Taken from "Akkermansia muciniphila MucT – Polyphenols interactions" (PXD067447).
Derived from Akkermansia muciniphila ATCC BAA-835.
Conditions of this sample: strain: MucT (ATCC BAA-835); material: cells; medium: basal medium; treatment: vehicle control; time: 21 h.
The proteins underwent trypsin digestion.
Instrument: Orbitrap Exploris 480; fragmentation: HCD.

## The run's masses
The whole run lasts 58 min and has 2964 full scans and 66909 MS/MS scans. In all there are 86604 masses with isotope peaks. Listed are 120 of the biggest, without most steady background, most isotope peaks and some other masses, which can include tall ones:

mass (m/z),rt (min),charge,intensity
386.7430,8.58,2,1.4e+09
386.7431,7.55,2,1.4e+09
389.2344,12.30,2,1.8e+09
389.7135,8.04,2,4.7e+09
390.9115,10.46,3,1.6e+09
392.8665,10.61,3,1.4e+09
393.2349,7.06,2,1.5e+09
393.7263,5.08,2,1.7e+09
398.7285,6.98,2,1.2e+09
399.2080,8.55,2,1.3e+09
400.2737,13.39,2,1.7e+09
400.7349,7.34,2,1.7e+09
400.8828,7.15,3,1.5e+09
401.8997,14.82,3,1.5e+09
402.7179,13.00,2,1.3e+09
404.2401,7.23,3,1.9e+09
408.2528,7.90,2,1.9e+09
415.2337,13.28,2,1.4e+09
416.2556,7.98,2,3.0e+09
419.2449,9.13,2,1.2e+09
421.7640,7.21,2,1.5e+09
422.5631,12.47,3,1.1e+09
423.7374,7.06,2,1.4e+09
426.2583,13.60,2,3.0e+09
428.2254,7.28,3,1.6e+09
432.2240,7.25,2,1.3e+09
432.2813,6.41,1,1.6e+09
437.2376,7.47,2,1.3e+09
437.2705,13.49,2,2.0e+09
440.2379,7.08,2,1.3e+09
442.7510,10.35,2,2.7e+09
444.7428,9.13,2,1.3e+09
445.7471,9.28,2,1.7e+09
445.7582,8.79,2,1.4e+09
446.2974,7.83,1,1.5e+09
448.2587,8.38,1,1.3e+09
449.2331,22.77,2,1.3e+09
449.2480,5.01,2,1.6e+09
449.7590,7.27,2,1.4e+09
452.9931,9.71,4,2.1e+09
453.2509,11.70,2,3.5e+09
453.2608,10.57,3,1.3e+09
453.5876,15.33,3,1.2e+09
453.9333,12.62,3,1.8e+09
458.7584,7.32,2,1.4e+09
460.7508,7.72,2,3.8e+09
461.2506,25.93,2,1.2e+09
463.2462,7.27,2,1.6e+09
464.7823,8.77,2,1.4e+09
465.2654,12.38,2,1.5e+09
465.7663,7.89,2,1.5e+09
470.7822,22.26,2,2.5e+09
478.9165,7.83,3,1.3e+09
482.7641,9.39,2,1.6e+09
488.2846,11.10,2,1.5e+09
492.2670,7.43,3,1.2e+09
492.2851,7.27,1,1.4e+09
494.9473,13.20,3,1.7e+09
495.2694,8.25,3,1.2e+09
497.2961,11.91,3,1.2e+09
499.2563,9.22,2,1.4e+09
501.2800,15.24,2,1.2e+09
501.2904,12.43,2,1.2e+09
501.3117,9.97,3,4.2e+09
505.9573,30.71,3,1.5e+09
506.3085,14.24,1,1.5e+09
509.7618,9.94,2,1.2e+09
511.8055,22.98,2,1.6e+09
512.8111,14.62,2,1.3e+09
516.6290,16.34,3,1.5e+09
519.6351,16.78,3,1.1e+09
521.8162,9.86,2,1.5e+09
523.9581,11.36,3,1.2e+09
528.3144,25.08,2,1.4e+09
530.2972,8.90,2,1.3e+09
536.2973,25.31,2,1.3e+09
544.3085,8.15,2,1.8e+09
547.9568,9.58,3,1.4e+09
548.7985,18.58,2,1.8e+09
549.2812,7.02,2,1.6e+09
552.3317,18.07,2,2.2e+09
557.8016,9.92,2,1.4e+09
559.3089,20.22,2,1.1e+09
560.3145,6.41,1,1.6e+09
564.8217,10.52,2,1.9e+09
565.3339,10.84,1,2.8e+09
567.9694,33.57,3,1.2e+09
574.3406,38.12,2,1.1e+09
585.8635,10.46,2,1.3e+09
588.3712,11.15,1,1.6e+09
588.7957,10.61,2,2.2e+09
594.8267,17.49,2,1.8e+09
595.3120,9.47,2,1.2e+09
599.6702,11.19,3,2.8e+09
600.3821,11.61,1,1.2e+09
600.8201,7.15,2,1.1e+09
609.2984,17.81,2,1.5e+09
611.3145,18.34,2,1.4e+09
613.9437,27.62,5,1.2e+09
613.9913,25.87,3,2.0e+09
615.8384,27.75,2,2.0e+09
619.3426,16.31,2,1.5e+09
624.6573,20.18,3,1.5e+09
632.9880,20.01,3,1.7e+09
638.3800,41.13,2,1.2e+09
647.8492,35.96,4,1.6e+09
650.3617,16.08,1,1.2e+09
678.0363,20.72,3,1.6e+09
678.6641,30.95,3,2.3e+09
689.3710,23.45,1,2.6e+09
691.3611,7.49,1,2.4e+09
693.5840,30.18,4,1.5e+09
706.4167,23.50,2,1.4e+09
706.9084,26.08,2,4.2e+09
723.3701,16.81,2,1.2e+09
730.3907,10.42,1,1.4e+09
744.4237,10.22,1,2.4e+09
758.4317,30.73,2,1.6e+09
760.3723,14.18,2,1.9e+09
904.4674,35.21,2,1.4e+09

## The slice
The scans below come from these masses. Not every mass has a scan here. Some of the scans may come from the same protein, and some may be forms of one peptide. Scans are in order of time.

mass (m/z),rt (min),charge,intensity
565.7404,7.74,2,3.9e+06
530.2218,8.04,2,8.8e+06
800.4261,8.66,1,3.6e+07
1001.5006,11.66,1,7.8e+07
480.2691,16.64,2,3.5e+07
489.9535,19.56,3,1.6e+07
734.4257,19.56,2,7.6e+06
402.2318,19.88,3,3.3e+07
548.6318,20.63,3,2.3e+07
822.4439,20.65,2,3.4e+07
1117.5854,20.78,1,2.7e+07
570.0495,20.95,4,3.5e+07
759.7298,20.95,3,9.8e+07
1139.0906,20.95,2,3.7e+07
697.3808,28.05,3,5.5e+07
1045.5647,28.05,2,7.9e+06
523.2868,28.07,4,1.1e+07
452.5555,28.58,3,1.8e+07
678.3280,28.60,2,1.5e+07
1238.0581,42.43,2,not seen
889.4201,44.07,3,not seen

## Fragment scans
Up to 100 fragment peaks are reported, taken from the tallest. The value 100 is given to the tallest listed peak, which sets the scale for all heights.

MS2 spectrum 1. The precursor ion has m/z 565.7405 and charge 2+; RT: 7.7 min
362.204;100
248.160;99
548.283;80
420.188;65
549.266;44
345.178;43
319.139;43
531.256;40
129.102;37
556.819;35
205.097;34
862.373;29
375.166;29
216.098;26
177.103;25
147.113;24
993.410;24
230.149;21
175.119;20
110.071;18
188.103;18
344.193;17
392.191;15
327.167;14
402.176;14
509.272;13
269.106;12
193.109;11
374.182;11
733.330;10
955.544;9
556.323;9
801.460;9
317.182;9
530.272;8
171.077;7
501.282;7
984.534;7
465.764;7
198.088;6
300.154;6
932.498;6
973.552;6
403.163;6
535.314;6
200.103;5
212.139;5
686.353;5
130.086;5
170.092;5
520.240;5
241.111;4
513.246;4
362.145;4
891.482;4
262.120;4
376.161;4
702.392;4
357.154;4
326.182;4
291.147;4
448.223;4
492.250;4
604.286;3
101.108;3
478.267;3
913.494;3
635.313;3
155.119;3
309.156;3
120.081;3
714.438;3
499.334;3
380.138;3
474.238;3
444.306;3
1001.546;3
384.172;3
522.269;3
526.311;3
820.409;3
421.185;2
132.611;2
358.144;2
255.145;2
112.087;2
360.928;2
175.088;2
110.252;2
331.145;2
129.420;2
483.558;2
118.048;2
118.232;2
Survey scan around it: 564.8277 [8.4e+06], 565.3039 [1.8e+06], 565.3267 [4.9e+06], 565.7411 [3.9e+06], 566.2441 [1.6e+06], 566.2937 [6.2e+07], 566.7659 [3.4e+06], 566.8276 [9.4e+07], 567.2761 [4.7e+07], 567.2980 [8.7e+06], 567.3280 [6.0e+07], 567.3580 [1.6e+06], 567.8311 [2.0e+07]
Shortlist:
- HMEEAC[Propionamide]SPR [outside chance]
Protein: Putative glucose-6-phosphate 1-epimerase (Amuc_1261, B2URK1), if the peptide is right
Fragment annotation: 175.119: y_1; 604.286: y_5; 733.330: y_6; 862.373: y_7; 993.410: y_8; 269.106: b_2; 255.145: y_2-NH3; 380.138: b_3-H2O; 241.111: a_2; 110.071: H immonium; 112.087: R-NH3 immonium

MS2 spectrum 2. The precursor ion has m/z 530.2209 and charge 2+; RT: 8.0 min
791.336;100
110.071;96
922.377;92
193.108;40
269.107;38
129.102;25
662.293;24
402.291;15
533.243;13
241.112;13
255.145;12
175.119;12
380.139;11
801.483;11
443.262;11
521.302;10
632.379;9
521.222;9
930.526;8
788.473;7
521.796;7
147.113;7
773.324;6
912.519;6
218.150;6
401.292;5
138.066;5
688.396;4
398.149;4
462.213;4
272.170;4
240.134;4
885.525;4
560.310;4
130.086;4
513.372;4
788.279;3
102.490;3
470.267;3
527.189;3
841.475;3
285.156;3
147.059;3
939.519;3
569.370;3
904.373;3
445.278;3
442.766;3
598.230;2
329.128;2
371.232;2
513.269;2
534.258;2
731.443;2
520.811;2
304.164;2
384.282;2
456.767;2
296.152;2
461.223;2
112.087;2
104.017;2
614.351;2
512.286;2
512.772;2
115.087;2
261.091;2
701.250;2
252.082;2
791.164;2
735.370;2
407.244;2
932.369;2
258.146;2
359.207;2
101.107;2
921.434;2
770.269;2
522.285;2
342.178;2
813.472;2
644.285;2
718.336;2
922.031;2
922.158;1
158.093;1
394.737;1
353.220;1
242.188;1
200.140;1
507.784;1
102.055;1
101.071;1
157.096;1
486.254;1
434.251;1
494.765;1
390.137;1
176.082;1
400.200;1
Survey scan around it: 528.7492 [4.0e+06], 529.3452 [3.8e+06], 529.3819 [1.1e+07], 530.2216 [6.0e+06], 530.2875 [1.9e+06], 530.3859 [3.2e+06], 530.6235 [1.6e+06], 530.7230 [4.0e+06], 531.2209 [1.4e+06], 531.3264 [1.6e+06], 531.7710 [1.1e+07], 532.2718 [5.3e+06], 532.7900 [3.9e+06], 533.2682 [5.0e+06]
Shortlist:
- HMEEACSPR [secure]
Protein: Putative glucose-6-phosphate 1-epimerase (Amuc_1261, B2URK1)
Fragment annotation: 175.119: y_1; 272.170: y_2; 359.207: y_3; 462.213: y_4; 662.293: y_6; 791.336: y_7; 922.377: y_8; 269.107: b_2; 398.149: b_3; 527.189: b_4; 598.230: b_5; 788.279: b_7; 158.093: y_1-NH3; 255.145: y_2-NH3; 342.178: y_3-NH3; 644.285: y_6-H2O; 773.324: y_7-H2O; 904.373: y_8-H2O; 380.139: b_3-H2O; 770.269: b_7-H2O; 241.112: a_2; 521.222: prec-H2O++; 261.091: internal ME; 102.055: E immonium; 110.071: H immonium; 112.087: R-NH3 immonium

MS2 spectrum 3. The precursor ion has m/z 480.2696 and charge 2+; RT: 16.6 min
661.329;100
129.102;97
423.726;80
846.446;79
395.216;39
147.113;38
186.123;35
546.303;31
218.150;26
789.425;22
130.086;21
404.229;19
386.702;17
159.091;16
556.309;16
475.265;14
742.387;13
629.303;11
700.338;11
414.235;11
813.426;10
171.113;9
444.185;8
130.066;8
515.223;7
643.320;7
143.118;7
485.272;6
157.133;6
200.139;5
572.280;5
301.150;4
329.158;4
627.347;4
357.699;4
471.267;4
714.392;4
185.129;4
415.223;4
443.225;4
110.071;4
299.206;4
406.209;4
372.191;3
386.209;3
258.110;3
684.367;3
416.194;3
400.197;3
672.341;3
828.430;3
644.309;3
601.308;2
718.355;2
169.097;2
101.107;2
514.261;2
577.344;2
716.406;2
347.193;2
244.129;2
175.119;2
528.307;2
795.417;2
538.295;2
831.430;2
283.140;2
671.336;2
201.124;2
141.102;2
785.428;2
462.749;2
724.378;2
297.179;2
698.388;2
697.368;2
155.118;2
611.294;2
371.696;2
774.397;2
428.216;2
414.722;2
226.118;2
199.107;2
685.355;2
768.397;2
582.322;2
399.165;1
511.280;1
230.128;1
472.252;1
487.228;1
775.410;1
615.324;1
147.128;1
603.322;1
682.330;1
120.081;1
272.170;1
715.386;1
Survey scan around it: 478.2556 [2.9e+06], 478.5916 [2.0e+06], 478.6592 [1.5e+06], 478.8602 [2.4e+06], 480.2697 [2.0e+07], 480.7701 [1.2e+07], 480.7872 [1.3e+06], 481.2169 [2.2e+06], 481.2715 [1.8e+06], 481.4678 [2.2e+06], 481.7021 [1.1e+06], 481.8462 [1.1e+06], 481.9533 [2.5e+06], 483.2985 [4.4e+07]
Shortlist:
- LGKDARSGR [uncertain]
Protein: DUF3472 domain-containing protein (Amuc_1603, B2ULN6), if the peptide is right
Fragment annotation: 175.119: y_1; 475.265: y_4; 546.303: y_5; 661.329: y_6; 789.425: y_7; 395.216: y_7++; 846.446: y_8; 423.726: y_8++; 171.113: b_2; 299.206: b_3; 414.235: b_4; 485.272: b_5; 785.428: b_8; 528.307: y_5-H2O; 643.320: y_6-H2O; 644.309: y_6-NH3; 386.209: y_7-H2O++; 386.702: y_7-NH3++; 828.430: y_8-H2O; 414.722: y_8-H2O++; 415.223: y_8-NH3++; 199.107: b_4-NH3++; 768.397: b_8-NH3; 143.118: a_2; 471.267: prec-H2O++; 186.123: internal GK; 301.150: internal GKD; 101.107: K immonium

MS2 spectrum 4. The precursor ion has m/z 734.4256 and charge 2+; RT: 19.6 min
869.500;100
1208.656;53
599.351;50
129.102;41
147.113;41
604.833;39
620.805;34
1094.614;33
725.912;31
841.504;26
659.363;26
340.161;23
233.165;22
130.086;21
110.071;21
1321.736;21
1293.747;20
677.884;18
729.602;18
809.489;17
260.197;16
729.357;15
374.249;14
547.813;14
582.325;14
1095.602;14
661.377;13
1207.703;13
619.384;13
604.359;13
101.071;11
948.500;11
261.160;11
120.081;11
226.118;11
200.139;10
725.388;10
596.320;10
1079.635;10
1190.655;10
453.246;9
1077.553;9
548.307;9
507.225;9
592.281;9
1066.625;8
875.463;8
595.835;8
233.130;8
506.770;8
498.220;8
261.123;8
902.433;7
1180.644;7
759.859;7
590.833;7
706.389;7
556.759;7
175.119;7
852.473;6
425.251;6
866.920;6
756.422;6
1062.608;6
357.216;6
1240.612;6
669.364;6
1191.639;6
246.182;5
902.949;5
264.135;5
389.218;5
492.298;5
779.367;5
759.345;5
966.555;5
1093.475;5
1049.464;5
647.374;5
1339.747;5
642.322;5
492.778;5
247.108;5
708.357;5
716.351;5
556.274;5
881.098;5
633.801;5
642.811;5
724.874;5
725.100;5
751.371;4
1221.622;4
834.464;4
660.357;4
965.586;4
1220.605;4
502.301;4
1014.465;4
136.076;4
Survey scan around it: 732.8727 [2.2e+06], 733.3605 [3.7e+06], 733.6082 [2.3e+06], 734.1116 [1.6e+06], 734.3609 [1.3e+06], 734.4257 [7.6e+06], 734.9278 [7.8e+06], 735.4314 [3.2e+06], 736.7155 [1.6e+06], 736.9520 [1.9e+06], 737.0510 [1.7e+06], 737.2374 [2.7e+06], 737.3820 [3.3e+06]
Shortlist:
- LFQNRPLPQNIK [secure]
Protein: DUF3472 domain-containing protein (Amuc_1603, B2ULN6)
Fragment annotation: 147.113: y_1; 260.197: y_2; 502.301: y_4; 599.351: y_5; 809.489: y_7; 965.586: y_8; 1079.635: y_9; 1207.703: y_10; 677.884: y_11++; 261.160: b_2; 389.218: b_3; 659.363: b_5; 756.422: b_6; 869.500: b_7; 966.555: b_8; 1094.614: b_9; 547.813: b_9++; 1208.656: b_10; 604.833: b_10++; 1321.736: b_11; 661.377: b_11++; 129.102: y_1-H2O; 130.086: y_1-NH3; 357.216: y_3-NH3; 582.325: y_5-NH3; 1062.608: y_9-NH3; 669.364: y_11-NH3++; 852.473: b_7-NH3; 1190.655: b_10-H2O; 1191.639: b_10-NH3; 596.320: b_10-NH3++; 233.165: a_2; 841.504: a_7; 1066.625: a_9; 1293.747: a_11; 725.912: prec-NH3++; 226.118: internal PQ; 340.161: internal PQN; 453.246: internal LPQN; 101.071: Q immonium; 120.081: F immonium

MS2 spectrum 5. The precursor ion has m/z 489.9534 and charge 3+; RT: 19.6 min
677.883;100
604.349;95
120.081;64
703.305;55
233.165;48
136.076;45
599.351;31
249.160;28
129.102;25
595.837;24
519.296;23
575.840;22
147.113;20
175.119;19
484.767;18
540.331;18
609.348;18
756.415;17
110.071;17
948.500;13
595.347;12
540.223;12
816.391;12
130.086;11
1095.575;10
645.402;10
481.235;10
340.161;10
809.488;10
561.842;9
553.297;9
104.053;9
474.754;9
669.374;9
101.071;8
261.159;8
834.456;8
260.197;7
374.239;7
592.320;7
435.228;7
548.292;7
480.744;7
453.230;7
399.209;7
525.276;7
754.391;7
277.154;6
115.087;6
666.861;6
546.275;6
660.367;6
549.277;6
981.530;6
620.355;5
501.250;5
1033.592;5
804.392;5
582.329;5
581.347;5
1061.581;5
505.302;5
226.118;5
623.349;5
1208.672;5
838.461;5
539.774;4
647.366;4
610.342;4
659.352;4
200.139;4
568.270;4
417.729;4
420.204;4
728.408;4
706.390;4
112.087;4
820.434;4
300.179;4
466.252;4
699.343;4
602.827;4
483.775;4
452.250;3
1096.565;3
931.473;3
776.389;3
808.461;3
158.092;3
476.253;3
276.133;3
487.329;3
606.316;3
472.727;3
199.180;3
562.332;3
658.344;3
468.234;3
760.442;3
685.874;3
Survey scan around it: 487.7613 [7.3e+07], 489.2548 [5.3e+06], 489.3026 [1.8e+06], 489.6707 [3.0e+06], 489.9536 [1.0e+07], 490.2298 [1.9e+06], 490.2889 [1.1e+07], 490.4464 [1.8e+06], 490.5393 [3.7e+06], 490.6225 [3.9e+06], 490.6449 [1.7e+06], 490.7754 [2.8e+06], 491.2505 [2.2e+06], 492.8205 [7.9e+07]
Same neutral mass as scan 4, in a different charge state and at about the same time. Shared peaks include that scan's b_2, b_6, y_1, y_2, y_5, y_7 and y_11++.
Shortlist:
- LFQNRPLPQNIK [secure]
Protein: DUF3472 domain-containing protein (Amuc_1603, B2ULN6)
Fragment annotation: 147.113: y_1; 260.197: y_2; 374.239: y_3; 599.351: y_5; 300.179: y_5++; 809.488: y_7; 604.349: y_10++; 677.883: y_11++; 261.159: b_2; 756.415: b_6; 483.775: b_8++; 129.102: y_1-H2O; 130.086: y_1-NH3; 582.329: y_5-NH3; 669.374: y_11-NH3++; 233.165: a_2; 226.118: internal PQ; 276.133: internal FQ; 340.161: internal PQN; 399.209: internal QNR; 546.275: internal FQNR; 101.071: Q immonium; 112.087: R-NH3 immonium; 120.081: F immonium

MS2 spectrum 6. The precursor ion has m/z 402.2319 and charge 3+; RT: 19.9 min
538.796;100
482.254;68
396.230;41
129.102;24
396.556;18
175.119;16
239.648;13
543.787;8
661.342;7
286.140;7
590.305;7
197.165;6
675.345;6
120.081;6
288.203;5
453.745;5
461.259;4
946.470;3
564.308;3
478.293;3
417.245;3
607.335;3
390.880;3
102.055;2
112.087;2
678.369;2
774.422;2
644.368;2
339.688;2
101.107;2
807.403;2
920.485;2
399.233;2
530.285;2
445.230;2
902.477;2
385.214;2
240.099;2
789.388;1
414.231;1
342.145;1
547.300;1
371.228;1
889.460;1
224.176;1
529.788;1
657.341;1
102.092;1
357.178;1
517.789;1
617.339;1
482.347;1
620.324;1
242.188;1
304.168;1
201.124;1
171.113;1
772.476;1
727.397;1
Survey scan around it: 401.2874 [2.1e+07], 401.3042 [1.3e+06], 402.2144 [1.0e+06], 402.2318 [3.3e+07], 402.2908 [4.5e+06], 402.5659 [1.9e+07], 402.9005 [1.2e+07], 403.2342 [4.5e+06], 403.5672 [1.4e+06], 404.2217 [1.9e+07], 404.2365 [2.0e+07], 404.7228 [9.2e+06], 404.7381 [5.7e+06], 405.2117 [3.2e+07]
Shortlist:
- KLGDLAEFRR [secure]
Protein: Restriction modification system DNA specificity domain (Amuc_1914, B2UNL1)
Fragment annotation: 175.119: y_1; 478.293: y_3; 239.648: y_3++; 607.335: y_4; 304.168: y_4++; 678.369: y_5; 339.688: y_5++; 396.230: y_6++; 453.745: y_7++; 482.254: y_8++; 538.796: y_9++; 242.188: b_2; 414.231: b_4; 727.397: b_7; 461.259: y_3-NH3; 590.305: y_4-NH3; 661.342: y_5-NH3; 774.422: y_6-NH3; 889.460: y_7-NH3; 445.230: y_7-NH3++; 946.470: y_8-NH3; 529.788: y_9-H2O++; 530.285: y_9-NH3++; 224.176: b_2-H2O; 101.107: a_1; 396.556: prec-NH3+++; 171.113: internal LG; 286.140: internal LGD; 357.178: internal GDLA; 102.055: E immonium; 112.087: R-NH3 immonium; 120.081: F immonium

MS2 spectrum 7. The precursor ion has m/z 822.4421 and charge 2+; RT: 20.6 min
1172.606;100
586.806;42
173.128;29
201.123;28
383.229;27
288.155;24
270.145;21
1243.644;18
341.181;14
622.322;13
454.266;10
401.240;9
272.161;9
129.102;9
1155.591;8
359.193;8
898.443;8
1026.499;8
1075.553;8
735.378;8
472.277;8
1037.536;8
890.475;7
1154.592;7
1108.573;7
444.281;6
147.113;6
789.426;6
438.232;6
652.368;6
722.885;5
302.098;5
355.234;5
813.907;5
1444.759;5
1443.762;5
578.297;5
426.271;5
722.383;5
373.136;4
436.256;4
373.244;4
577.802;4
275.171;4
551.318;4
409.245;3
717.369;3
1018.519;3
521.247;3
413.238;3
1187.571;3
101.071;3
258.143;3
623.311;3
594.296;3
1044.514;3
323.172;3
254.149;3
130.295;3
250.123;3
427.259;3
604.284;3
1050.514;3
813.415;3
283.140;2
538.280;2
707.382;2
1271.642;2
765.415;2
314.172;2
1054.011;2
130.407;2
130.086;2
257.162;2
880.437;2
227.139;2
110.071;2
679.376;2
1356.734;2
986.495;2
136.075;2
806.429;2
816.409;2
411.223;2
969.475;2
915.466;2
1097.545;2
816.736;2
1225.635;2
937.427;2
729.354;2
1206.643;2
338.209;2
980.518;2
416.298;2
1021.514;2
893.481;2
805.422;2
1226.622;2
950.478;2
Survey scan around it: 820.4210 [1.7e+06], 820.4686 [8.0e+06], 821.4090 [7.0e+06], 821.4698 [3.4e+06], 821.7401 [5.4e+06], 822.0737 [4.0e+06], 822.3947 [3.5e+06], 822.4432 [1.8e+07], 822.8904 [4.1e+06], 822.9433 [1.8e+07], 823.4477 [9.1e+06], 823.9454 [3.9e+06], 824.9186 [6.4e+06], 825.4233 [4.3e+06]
Shortlist:
- SISLAPGQTHTLYQK [secure]
Protein: Putative glucose-6-phosphate 1-epimerase (Amuc_1261, B2URK1)
Fragment annotation: 147.113: y_1; 275.171: y_2; 438.232: y_3; 551.318: y_4; 652.368: y_5; 789.426: y_6; 890.475: y_7; 1075.553: y_9; 538.280: y_9++; 1172.606: y_10; 586.806: y_10++; 1243.644: y_11; 622.322: y_11++; 1356.734: y_12; 1443.762: y_13; 722.383: y_13++; 201.123: b_2; 288.155: b_3; 401.240: b_4; 472.277: b_5; 1206.643: b_12; 129.102: y_1-H2O; 130.086: y_1-NH3; 257.162: y_2-H2O; 258.143: y_2-NH3; 1154.592: y_10-H2O; 577.802: y_10-H2O++; 578.297: y_10-NH3++; 1225.635: y_11-H2O; 1226.622: y_11-NH3; 270.145: b_3-H2O; 383.229: b_4-H2O; 454.266: b_5-H2O; 173.128: a_2; 373.244: a_4; 444.281: a_5; 254.149: internal SLA-H2O; 272.161: internal SLA; 283.140: internal PGQ; 521.247: internal PGQTH; 101.071: Q immonium; 110.071: H immonium; 136.075: Y immonium; 722.885: y_13++ isotope; 1155.591: y_10-H2O isotope; 1444.759: y_13 isotope
Likely co-fragmented peptide: ADDAYAGSQSFDRLK, charge 2, m/z 822.38; its peaks: 302.098: b_3; 373.136: b_4; 416.298: y_3; 893.481: y_7; 980.518: y_8; 1037.536: y_9; 1108.573: y_10; 1271.642: y_11

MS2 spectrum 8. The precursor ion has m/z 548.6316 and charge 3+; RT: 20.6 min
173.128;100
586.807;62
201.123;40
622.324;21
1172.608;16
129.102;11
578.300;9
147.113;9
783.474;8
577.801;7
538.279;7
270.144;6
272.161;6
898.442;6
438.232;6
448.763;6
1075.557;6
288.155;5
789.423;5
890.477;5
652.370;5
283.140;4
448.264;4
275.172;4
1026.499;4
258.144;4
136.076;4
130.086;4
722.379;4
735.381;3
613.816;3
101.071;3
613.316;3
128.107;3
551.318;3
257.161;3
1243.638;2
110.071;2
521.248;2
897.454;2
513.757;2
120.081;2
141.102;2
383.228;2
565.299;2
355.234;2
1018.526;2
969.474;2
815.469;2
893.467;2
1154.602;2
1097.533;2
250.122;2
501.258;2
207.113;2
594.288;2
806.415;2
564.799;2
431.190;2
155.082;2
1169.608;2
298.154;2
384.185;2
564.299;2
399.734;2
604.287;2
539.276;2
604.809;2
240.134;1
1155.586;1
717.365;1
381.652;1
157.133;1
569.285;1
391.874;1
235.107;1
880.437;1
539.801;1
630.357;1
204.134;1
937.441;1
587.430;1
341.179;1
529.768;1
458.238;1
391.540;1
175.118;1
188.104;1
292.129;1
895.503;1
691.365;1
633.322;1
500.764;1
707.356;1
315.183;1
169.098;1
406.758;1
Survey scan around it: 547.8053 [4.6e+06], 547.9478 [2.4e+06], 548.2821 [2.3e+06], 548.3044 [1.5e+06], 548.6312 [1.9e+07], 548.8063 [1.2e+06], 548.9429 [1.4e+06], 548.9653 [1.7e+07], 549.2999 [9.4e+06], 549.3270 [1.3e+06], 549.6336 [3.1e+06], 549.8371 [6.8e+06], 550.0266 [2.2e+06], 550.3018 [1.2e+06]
The same neutral mass as scan 7, in a different charge state and at about the same time. The peaks in common include that scan's y_7, y_9, y_9++, y_10, y_10++, y_11, y_11++ and y_13++.
Shortlist:
- SISLAPGQTHTLYQK [secure]
Protein: Putative glucose-6-phosphate 1-epimerase (Amuc_1261, B2URK1)
Fragment annotation: 147.113: y_1; 275.172: y_2; 438.232: y_3; 551.318: y_4; 652.370: y_5; 789.423: y_6; 890.477: y_7; 1018.526: y_8; 1075.557: y_9; 538.279: y_9++; 1172.608: y_10; 586.807: y_10++; 1243.638: y_11; 622.324: y_11++; 722.379: y_13++; 201.123: b_2; 288.155: b_3; 129.102: y_1-H2O; 130.086: y_1-NH3; 257.161: y_2-H2O; 258.144: y_2-NH3; 500.764: y_8-H2O++; 501.258: y_8-NH3++; 529.768: y_9-NH3++; 1154.602: y_10-H2O; 1155.586: y_10-NH3; 577.801: y_10-H2O++; 578.300: y_10-NH3++; 613.316: y_11-H2O++; 613.816: y_11-NH3++; 270.144: b_3-H2O; 383.228: b_4-H2O; 173.128: a_2; 141.102: internal AP-CO; 155.082: internal PG; 169.098: internal AP; 272.161: internal SLA; 283.140: internal PGQ; 292.129: internal YQ; 384.185: internal PGQT; 521.248: internal PGQTH; 101.071: Q immonium; 110.071: H immonium; 136.076: Y immonium

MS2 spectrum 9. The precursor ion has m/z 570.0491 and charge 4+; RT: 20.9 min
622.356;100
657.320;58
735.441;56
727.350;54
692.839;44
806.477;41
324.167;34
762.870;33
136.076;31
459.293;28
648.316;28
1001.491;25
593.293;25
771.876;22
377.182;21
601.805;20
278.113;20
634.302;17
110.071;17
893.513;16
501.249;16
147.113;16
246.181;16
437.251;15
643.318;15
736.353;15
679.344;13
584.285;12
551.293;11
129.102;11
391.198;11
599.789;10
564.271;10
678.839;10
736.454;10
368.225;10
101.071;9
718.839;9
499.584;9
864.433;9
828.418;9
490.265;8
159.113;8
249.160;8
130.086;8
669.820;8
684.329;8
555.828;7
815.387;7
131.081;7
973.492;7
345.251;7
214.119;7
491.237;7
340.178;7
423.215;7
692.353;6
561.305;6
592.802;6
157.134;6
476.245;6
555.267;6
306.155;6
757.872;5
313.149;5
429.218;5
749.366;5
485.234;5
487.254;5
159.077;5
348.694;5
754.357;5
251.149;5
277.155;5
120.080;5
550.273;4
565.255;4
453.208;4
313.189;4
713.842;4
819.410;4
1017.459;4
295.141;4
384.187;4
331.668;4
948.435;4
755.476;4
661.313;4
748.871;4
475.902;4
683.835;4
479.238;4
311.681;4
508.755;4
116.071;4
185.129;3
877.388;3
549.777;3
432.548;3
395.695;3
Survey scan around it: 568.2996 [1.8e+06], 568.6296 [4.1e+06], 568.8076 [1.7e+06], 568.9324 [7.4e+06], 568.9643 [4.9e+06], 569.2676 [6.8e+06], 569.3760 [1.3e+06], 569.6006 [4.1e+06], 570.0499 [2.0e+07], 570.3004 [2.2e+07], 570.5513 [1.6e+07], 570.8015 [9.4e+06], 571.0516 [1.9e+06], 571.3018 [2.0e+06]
Shortlist:
- SVHINQQGHPSQASALYNVVK [secure]
Protein: DUF3472 domain-containing protein (Amuc_1603, B2ULN6)
Fragment annotation: 147.113: y_1; 246.181: y_2; 345.251: y_3; 459.293: y_4; 622.356: y_5; 311.681: y_5++; 735.441: y_6; 368.225: y_6++; 806.477: y_7; 893.513: y_8; 324.167: b_3; 437.251: b_4; 551.293: b_5; 340.178: b_6++; 864.433: b_8; 1001.491: b_9; 501.249: b_9++; 549.777: b_10++; 593.293: b_11++; 657.320: b_12++; 692.839: b_13++; 736.353: b_14++; 491.237: b_14+++; 771.876: b_15++; 828.418: b_16++; 129.102: y_1-H2O; 130.086: y_1-NH3; 306.155: b_3-H2O; 331.668: b_6-NH3++; 395.695: b_7-NH3++; 584.285: b_11-H2O++; 648.316: b_12-H2O++; 683.835: b_13-H2O++; 684.329: b_13-NH3++; 727.350: b_14-H2O++; 762.870: b_15-H2O++; 819.410: b_16-H2O++; 159.113: a_2; 973.492: a_9; 131.081: internal AS-CO; 157.134: internal AL-CO; 159.077: internal AS; 185.129: internal AL; 214.119: internal NV; 249.160: internal LY-CO; 251.149: internal HI; 277.155: internal LY; 278.113: internal YN; 295.141: internal PSQ-H2O; 313.149: internal PSQ; 313.189: internal NVV; 377.182: internal YNV; 384.187: internal PSQA; 391.198: internal LYN; 490.265: internal LYNV; 101.071: Q immonium; 110.071: H immonium; 136.076: Y immonium; 550.273: b_10++ isotope

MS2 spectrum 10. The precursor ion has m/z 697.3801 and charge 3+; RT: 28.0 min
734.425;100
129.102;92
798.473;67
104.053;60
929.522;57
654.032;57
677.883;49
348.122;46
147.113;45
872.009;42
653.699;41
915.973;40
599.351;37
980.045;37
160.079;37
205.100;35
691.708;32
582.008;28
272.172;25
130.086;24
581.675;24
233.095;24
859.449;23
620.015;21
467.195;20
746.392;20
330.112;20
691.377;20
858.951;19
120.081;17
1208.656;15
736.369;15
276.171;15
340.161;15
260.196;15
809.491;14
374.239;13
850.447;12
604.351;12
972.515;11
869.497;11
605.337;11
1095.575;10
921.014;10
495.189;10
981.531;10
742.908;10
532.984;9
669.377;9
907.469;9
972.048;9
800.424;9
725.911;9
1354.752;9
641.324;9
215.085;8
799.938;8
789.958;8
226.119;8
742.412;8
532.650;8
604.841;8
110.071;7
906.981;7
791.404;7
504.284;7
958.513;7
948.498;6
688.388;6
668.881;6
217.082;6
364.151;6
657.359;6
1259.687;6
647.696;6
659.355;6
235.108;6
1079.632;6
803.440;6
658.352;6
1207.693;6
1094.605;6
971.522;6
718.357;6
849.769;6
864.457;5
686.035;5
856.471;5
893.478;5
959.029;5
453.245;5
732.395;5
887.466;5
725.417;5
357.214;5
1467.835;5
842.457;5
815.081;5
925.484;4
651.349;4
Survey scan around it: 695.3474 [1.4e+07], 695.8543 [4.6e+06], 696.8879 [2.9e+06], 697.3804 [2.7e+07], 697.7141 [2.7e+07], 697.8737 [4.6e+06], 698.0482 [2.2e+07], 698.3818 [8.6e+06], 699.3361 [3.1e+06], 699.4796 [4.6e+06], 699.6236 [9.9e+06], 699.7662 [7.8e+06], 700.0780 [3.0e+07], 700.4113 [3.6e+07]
Compared with scan 5, the neutral mass is about 622.28 Da heavier. Shared peaks include scan 5's y_1, y_2, y_3, y_5, y_7, y_10++ and y_11++.
Shortlist:
- MTDFKLFQNRPLPQNIK [secure]
Protein: DUF3472 domain-containing protein (Amuc_1603, B2ULN6)
Fragment annotation: 147.113: y_1; 260.196: y_2; 374.239: y_3; 599.351: y_5; 809.491: y_7; 1079.632: y_9; 1207.693: y_10; 604.351: y_10++; 1354.752: y_11; 677.883: y_11++; 1467.835: y_12; 734.425: y_12++; 798.473: y_13++; 872.009: y_14++; 581.675: y_14+++; 929.522: y_15++; 620.015: y_15+++; 980.045: y_16++; 653.699: y_16+++; 233.095: b_2; 348.122: b_3; 495.189: b_4; 736.369: b_6; 641.324: b_10++; 746.392: b_12++; 858.951: b_14++; 915.973: b_15++; 972.515: b_16++; 129.102: y_1-H2O; 130.086: y_1-NH3; 357.214: y_3-NH3; 669.377: y_11-NH3++; 725.911: y_12-NH3++; 789.958: y_13-NH3++; 921.014: y_15-NH3++; 971.522: y_16-NH3++; 215.085: b_2-H2O; 330.112: b_3-H2O; 718.357: b_6-H2O; 205.100: a_2; 467.195: a_4; 691.377: prec-H2O+++; 691.708: prec-NH3+++; 217.082: internal TD; 226.119: internal PQ; 276.171: internal FK; 340.161: internal PQN; 364.151: internal TDF; 453.245: internal LPQN; 504.284: internal DFKL; 104.053: M immonium; 120.081: F immonium; 582.008: y_14+++ isotope; 654.032: y_16+++ isotope; 859.449: b_14++ isotope

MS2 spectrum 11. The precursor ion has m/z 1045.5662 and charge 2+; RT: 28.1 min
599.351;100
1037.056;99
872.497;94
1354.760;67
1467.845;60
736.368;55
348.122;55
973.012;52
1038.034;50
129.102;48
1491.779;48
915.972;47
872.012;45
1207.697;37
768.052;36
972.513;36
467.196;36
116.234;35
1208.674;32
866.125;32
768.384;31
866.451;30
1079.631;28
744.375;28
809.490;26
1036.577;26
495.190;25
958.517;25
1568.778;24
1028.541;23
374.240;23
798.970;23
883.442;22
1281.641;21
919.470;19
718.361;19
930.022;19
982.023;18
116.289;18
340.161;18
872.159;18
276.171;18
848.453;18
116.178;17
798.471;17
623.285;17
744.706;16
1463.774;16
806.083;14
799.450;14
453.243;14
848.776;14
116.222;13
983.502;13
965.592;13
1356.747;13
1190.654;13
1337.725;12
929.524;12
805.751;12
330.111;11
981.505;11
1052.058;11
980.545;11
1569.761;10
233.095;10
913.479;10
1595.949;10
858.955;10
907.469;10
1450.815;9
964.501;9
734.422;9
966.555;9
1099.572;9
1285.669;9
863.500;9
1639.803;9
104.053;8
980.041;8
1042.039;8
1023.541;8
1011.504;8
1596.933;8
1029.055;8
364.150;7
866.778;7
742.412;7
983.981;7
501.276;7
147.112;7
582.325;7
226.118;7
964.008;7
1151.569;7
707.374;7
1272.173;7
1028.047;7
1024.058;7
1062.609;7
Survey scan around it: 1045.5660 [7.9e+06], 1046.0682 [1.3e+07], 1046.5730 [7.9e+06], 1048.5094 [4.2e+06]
The same neutral mass as scan 10, at another charge and at about the same time. Shared peaks include scan 10's y_10, y_11, y_12, y_12++, y_13++, y_14++, y_15++ and y_16++.
Shortlist:
- MTDFKLFQNRPLPQNIK [secure]
Protein: DUF3472 domain-containing protein (Amuc_1603, B2ULN6)
Fragment annotation: 147.112: y_1; 374.240: y_3; 599.351: y_5; 809.490: y_7; 965.592: y_8; 1079.631: y_9; 1207.697: y_10; 1354.760: y_11; 1467.845: y_12; 734.422: y_12++; 1595.949: y_13; 798.471: y_13++; 872.012: y_14++; 929.524: y_15++; 980.041: y_16++; 233.095: b_2; 348.122: b_3; 495.190: b_4; 623.285: b_5; 736.368: b_6; 883.442: b_7; 1011.504: b_8; 1281.641: b_10; 1491.779: b_12; 858.955: b_14++; 915.972: b_15++; 972.513: b_16++; 129.102: y_1-H2O; 582.325: y_5-NH3; 1062.609: y_9-NH3; 1190.654: y_10-NH3; 1337.725: y_11-NH3; 1450.815: y_12-NH3; 863.500: y_14-NH3++; 330.111: b_3-H2O; 718.361: b_6-H2O; 907.469: b_15-NH3++; 964.008: b_16-NH3++; 467.196: a_4; 983.502: a_8; 1036.577: prec-H2O++; 1037.056: prec-NH3++; 226.118: internal PQ; 276.171: internal FK; 340.161: internal PQN; 364.150: internal TDF; 453.243: internal LPQN; 104.053: M immonium; 798.970: y_13++ isotope; 930.022: y_15++ isotope; 973.012: b_16++ isotope; 980.545: y_16++ isotope
Likely co-fragmented peptide: HRVTNWTLLRDQTTDAGHQALKAPADWSVNGIQPAGTR, charge 4, m/z 1046.29; its peaks: 501.276: y_5; 913.479: y_9; 1285.669: y_12; 1568.778: y_15

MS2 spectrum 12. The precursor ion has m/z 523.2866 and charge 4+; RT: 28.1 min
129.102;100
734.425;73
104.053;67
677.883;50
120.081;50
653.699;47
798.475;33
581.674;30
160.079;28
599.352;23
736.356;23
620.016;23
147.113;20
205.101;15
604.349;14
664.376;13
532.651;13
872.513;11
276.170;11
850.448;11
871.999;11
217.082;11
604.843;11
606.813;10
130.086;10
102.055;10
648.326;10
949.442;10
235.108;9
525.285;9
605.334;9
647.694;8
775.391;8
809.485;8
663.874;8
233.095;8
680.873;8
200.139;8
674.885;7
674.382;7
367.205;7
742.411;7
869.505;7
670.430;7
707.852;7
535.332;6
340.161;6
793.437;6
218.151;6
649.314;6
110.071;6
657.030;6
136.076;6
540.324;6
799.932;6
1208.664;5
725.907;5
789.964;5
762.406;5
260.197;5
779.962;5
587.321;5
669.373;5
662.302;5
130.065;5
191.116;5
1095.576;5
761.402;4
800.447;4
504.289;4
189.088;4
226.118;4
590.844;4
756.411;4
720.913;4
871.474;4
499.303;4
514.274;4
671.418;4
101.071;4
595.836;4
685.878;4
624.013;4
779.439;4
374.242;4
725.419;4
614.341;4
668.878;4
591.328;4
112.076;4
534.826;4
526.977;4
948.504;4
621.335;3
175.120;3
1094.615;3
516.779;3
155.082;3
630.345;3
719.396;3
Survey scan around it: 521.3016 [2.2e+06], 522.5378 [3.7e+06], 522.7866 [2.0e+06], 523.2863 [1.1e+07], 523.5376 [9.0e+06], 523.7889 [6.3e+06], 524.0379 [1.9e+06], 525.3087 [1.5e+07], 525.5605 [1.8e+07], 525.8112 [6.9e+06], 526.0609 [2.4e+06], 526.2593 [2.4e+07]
The same neutral mass as scan 11, at another charge and at about the same time. The peaks in common include scan 11's b_2, y_1, y_3, y_5, y_7, y_12++, y_13++ and y_14++.
Shortlist:
- MTDFKLFQNRPLPQNIK [secure]
Protein: DUF3472 domain-containing protein (Amuc_1603, B2ULN6)
Fragment annotation: 147.113: y_1; 260.197: y_2; 374.242: y_3; 599.352: y_5; 809.485: y_7; 540.324: y_9++; 604.349: y_10++; 677.883: y_11++; 734.425: y_12++; 798.475: y_13++; 532.651: y_13+++; 871.999: y_14++; 581.674: y_14+++; 620.016: y_15+++; 653.699: y_16+++; 233.095: b_2; 129.102: y_1-H2O; 130.086: y_1-NH3; 595.836: y_10-NH3++; 669.373: y_11-NH3++; 725.907: y_12-NH3++; 789.964: y_13-NH3++; 205.101: a_2; 189.088: internal TD-CO; 217.082: internal TD; 226.118: internal PQ; 276.170: internal FK; 340.161: internal PQN; 101.071: Q immonium; 104.053: M immonium; 120.081: F immonium

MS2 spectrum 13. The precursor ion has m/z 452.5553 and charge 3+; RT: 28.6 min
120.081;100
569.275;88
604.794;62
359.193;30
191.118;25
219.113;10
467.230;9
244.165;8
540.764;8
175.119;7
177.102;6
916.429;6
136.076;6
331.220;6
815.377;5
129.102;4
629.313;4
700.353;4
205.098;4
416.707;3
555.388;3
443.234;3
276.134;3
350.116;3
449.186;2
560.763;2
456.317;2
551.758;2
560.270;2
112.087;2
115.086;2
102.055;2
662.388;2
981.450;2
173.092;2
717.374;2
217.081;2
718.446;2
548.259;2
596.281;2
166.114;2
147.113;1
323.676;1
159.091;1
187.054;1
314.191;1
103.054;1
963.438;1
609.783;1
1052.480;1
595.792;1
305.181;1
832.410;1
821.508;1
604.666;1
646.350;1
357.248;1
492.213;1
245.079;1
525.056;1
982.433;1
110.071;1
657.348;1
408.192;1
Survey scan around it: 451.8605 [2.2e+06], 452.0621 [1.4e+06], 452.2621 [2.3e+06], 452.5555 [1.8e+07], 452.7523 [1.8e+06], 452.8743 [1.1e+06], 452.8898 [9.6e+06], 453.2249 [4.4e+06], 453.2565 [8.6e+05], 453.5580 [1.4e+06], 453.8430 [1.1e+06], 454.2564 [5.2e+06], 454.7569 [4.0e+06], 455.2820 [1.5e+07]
Shortlist:
- FAGFTDAWERR [secure]
Protein: Restriction modification system DNA specificity domain (Amuc_1914, B2UNL1)
Fragment annotation: 175.119: y_1; 331.220: y_2; 166.114: y_2++; 323.676: y_4++; 717.374: y_5; 359.193: y_5++; 832.410: y_6; 416.707: y_6++; 467.230: y_7++; 540.764: y_8++; 569.275: y_9++; 604.794: y_10++; 219.113: b_2; 276.134: b_3; 314.191: y_2-NH3; 443.234: y_3-NH3; 629.313: y_4-NH3; 700.353: y_5-NH3; 815.377: y_6-NH3; 408.192: y_6-NH3++; 916.429: y_7-NH3; 560.270: y_9-H2O++; 560.763: y_9-NH3++; 595.792: y_10-H2O++; 596.281: y_10-NH3++; 191.118: a_2; 177.102: internal GF-CO; 205.098: internal GF; 217.081: internal TD; 102.055: E immonium; 112.087: R-NH3 immonium; 120.081: F immonium; 159.091: W immonium

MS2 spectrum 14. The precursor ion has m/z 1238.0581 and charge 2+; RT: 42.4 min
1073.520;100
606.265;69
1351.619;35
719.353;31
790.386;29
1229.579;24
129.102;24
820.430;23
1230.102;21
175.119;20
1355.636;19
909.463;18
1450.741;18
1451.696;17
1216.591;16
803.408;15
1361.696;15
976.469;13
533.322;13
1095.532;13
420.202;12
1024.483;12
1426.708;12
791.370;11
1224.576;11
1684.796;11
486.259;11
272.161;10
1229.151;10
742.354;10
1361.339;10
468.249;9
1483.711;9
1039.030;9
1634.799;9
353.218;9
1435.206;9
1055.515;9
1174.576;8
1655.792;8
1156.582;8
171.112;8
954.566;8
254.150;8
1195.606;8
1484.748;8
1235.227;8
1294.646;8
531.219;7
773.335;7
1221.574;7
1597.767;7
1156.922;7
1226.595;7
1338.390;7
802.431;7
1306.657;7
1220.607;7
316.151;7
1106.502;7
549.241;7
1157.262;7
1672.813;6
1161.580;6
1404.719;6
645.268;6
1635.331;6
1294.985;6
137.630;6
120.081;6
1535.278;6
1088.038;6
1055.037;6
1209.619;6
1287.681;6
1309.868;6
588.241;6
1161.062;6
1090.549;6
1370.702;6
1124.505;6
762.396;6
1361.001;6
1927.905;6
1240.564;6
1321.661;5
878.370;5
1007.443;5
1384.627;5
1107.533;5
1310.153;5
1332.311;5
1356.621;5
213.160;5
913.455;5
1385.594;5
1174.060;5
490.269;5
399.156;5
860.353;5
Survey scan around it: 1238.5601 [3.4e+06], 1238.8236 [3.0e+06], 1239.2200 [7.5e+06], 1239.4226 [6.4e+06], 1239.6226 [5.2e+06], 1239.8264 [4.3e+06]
Shortlist:
- FGGEGTGGQSFVDYPWAIGENMR [secure]
Protein: DUF3472 domain-containing protein (Amuc_1603, B2ULN6)
Fragment annotation: 175.119: y_1; 420.202: y_3; 606.265: y_5; 719.353: y_6; 790.386: y_7; 976.469: y_8; 1073.520: y_9; 1351.619: y_11; 1597.767: y_13; 1684.796: y_14; 549.241: b_6; 878.370: b_10; 1124.505: b_12; 1055.515: y_9-H2O; 531.219: b_6-H2O; 588.241: b_7-H2O; 645.268: b_8-H2O; 773.335: b_9-H2O; 860.353: b_10-H2O; 1106.502: b_12-H2O; 120.081: F immonium

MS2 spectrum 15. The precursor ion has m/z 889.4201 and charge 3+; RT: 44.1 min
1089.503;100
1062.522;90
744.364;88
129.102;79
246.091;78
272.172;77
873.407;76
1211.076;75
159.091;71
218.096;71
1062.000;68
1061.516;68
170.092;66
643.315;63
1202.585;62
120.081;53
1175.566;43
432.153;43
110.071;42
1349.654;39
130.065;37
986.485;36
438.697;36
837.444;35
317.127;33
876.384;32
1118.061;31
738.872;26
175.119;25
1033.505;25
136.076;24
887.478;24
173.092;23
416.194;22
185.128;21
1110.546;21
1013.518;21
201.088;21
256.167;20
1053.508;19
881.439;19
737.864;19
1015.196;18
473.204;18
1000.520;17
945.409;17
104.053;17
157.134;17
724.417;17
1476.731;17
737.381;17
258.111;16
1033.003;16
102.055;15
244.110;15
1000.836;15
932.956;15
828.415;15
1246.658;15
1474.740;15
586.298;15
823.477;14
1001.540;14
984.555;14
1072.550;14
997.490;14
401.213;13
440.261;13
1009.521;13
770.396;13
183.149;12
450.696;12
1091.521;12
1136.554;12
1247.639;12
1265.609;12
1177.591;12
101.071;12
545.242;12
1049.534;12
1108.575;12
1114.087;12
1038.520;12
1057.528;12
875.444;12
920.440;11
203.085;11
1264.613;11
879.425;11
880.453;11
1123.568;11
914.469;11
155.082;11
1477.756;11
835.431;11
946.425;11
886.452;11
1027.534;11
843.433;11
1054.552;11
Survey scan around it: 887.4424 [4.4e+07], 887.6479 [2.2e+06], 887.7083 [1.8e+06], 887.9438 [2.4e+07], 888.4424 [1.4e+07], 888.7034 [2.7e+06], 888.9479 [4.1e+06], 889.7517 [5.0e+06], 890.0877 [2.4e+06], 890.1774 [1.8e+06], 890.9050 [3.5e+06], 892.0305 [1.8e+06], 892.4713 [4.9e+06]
Shortlist:
- NMADLGAESWNKFLCIETGNAEPR [secure]
Protein: Putative glucose-6-phosphate 1-epimerase (Amuc_1261, B2URK1)
Fragment annotation: 175.119: y_1; 272.172: y_2; 401.213: y_3; 586.298: y_5; 643.315: y_6; 744.364: y_7; 873.407: y_8; 986.485: y_9; 1089.503: y_10; 1202.585: y_11; 1349.654: y_12; 1477.756: y_13; 932.956: y_16++; 997.490: y_17++; 1033.003: y_18++; 1061.516: y_19++; 1118.061: y_20++; 1175.566: y_21++; 1211.076: y_22++; 246.091: b_2; 317.127: b_3; 432.153: b_4; 545.242: b_5; 218.096: a_2; 173.092: internal AE-CO; 201.088: internal AE; 203.085: internal MA; 258.111: internal GAE; 102.055: E immonium; 104.053: M immonium; 120.081: F immonium; 159.091: W immonium; 1033.505: y_18++ isotope

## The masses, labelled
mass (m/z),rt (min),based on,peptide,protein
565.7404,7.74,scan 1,HMEEAC[Propionamide]SPR (only a guess),"Putative glucose-6-phosphate 1-epimerase (B2URK1), if the peptide is right"
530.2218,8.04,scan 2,HMEEACSPR,Putative glucose-6-phosphate 1-epimerase (B2URK1)
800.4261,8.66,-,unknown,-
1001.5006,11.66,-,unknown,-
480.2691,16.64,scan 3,LGKDARSGR (uncertain),"DUF3472 domain-containing protein (B2ULN6), if the peptide is right"
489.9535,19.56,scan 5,LFQNRPLPQNIK,DUF3472 domain-containing protein (B2ULN6)
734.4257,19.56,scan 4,LFQNRPLPQNIK,DUF3472 domain-containing protein (B2ULN6)
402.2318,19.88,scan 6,KLGDLAEFRR,Restriction modification system DNA specificity domain (B2UNL1)
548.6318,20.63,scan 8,SISLAPGQTHTLYQK,Putative glucose-6-phosphate 1-epimerase (B2URK1)
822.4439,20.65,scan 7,SISLAPGQTHTLYQK,Putative glucose-6-phosphate 1-epimerase (B2URK1)
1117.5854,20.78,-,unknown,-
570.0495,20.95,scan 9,SVHINQQGHPSQASALYNVVK,DUF3472 domain-containing protein (B2ULN6)
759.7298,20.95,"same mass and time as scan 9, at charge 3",SVHINQQGHPSQASALYNVVK,DUF3472 domain-containing protein (B2ULN6)
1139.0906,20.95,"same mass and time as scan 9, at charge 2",SVHINQQGHPSQASALYNVVK,DUF3472 domain-containing protein (B2ULN6)
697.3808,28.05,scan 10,MTDFKLFQNRPLPQNIK,DUF3472 domain-containing protein (B2ULN6)
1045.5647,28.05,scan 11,MTDFKLFQNRPLPQNIK,DUF3472 domain-containing protein (B2ULN6)
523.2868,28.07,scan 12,MTDFKLFQNRPLPQNIK,DUF3472 domain-containing protein (B2ULN6)
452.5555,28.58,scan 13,FAGFTDAWERR,Restriction modification system DNA specificity domain (B2UNL1)
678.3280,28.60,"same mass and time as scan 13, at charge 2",FAGFTDAWERR,Restriction modification system DNA specificity domain (B2UNL1)
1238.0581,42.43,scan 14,FGGEGTGGQSFVDYPWAIGENMR,DUF3472 domain-containing protein (B2ULN6)
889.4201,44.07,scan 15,NMADLGAESWNKFLCIETGNAEPR,Putative glucose-6-phosphate 1-epimerase (B2URK1)

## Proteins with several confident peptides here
- Scans 2, 7, 8 and 15: 3 peptides of Putative glucose-6-phosphate 1-epimerase (Amuc_1261, B2URK1). These scans cover residues 233-271 and 276-284 of its 284 residues. Scan 1 may belong here too.
- Scans 4, 5, 9, 10, 11, 12 and 14: 4 peptides of DUF3472 domain-containing protein (Amuc_1603, B2ULN6). These scans cover residues 35-55, 124-146 and 261-277 of its 294 residues. Scan 3 may belong here too.
- Scans 6 and 13: 2 peptides of Restriction modification system DNA specificity domain (Amuc_1914, B2UNL1). These scans cover residues 12-32 of its 386 residues.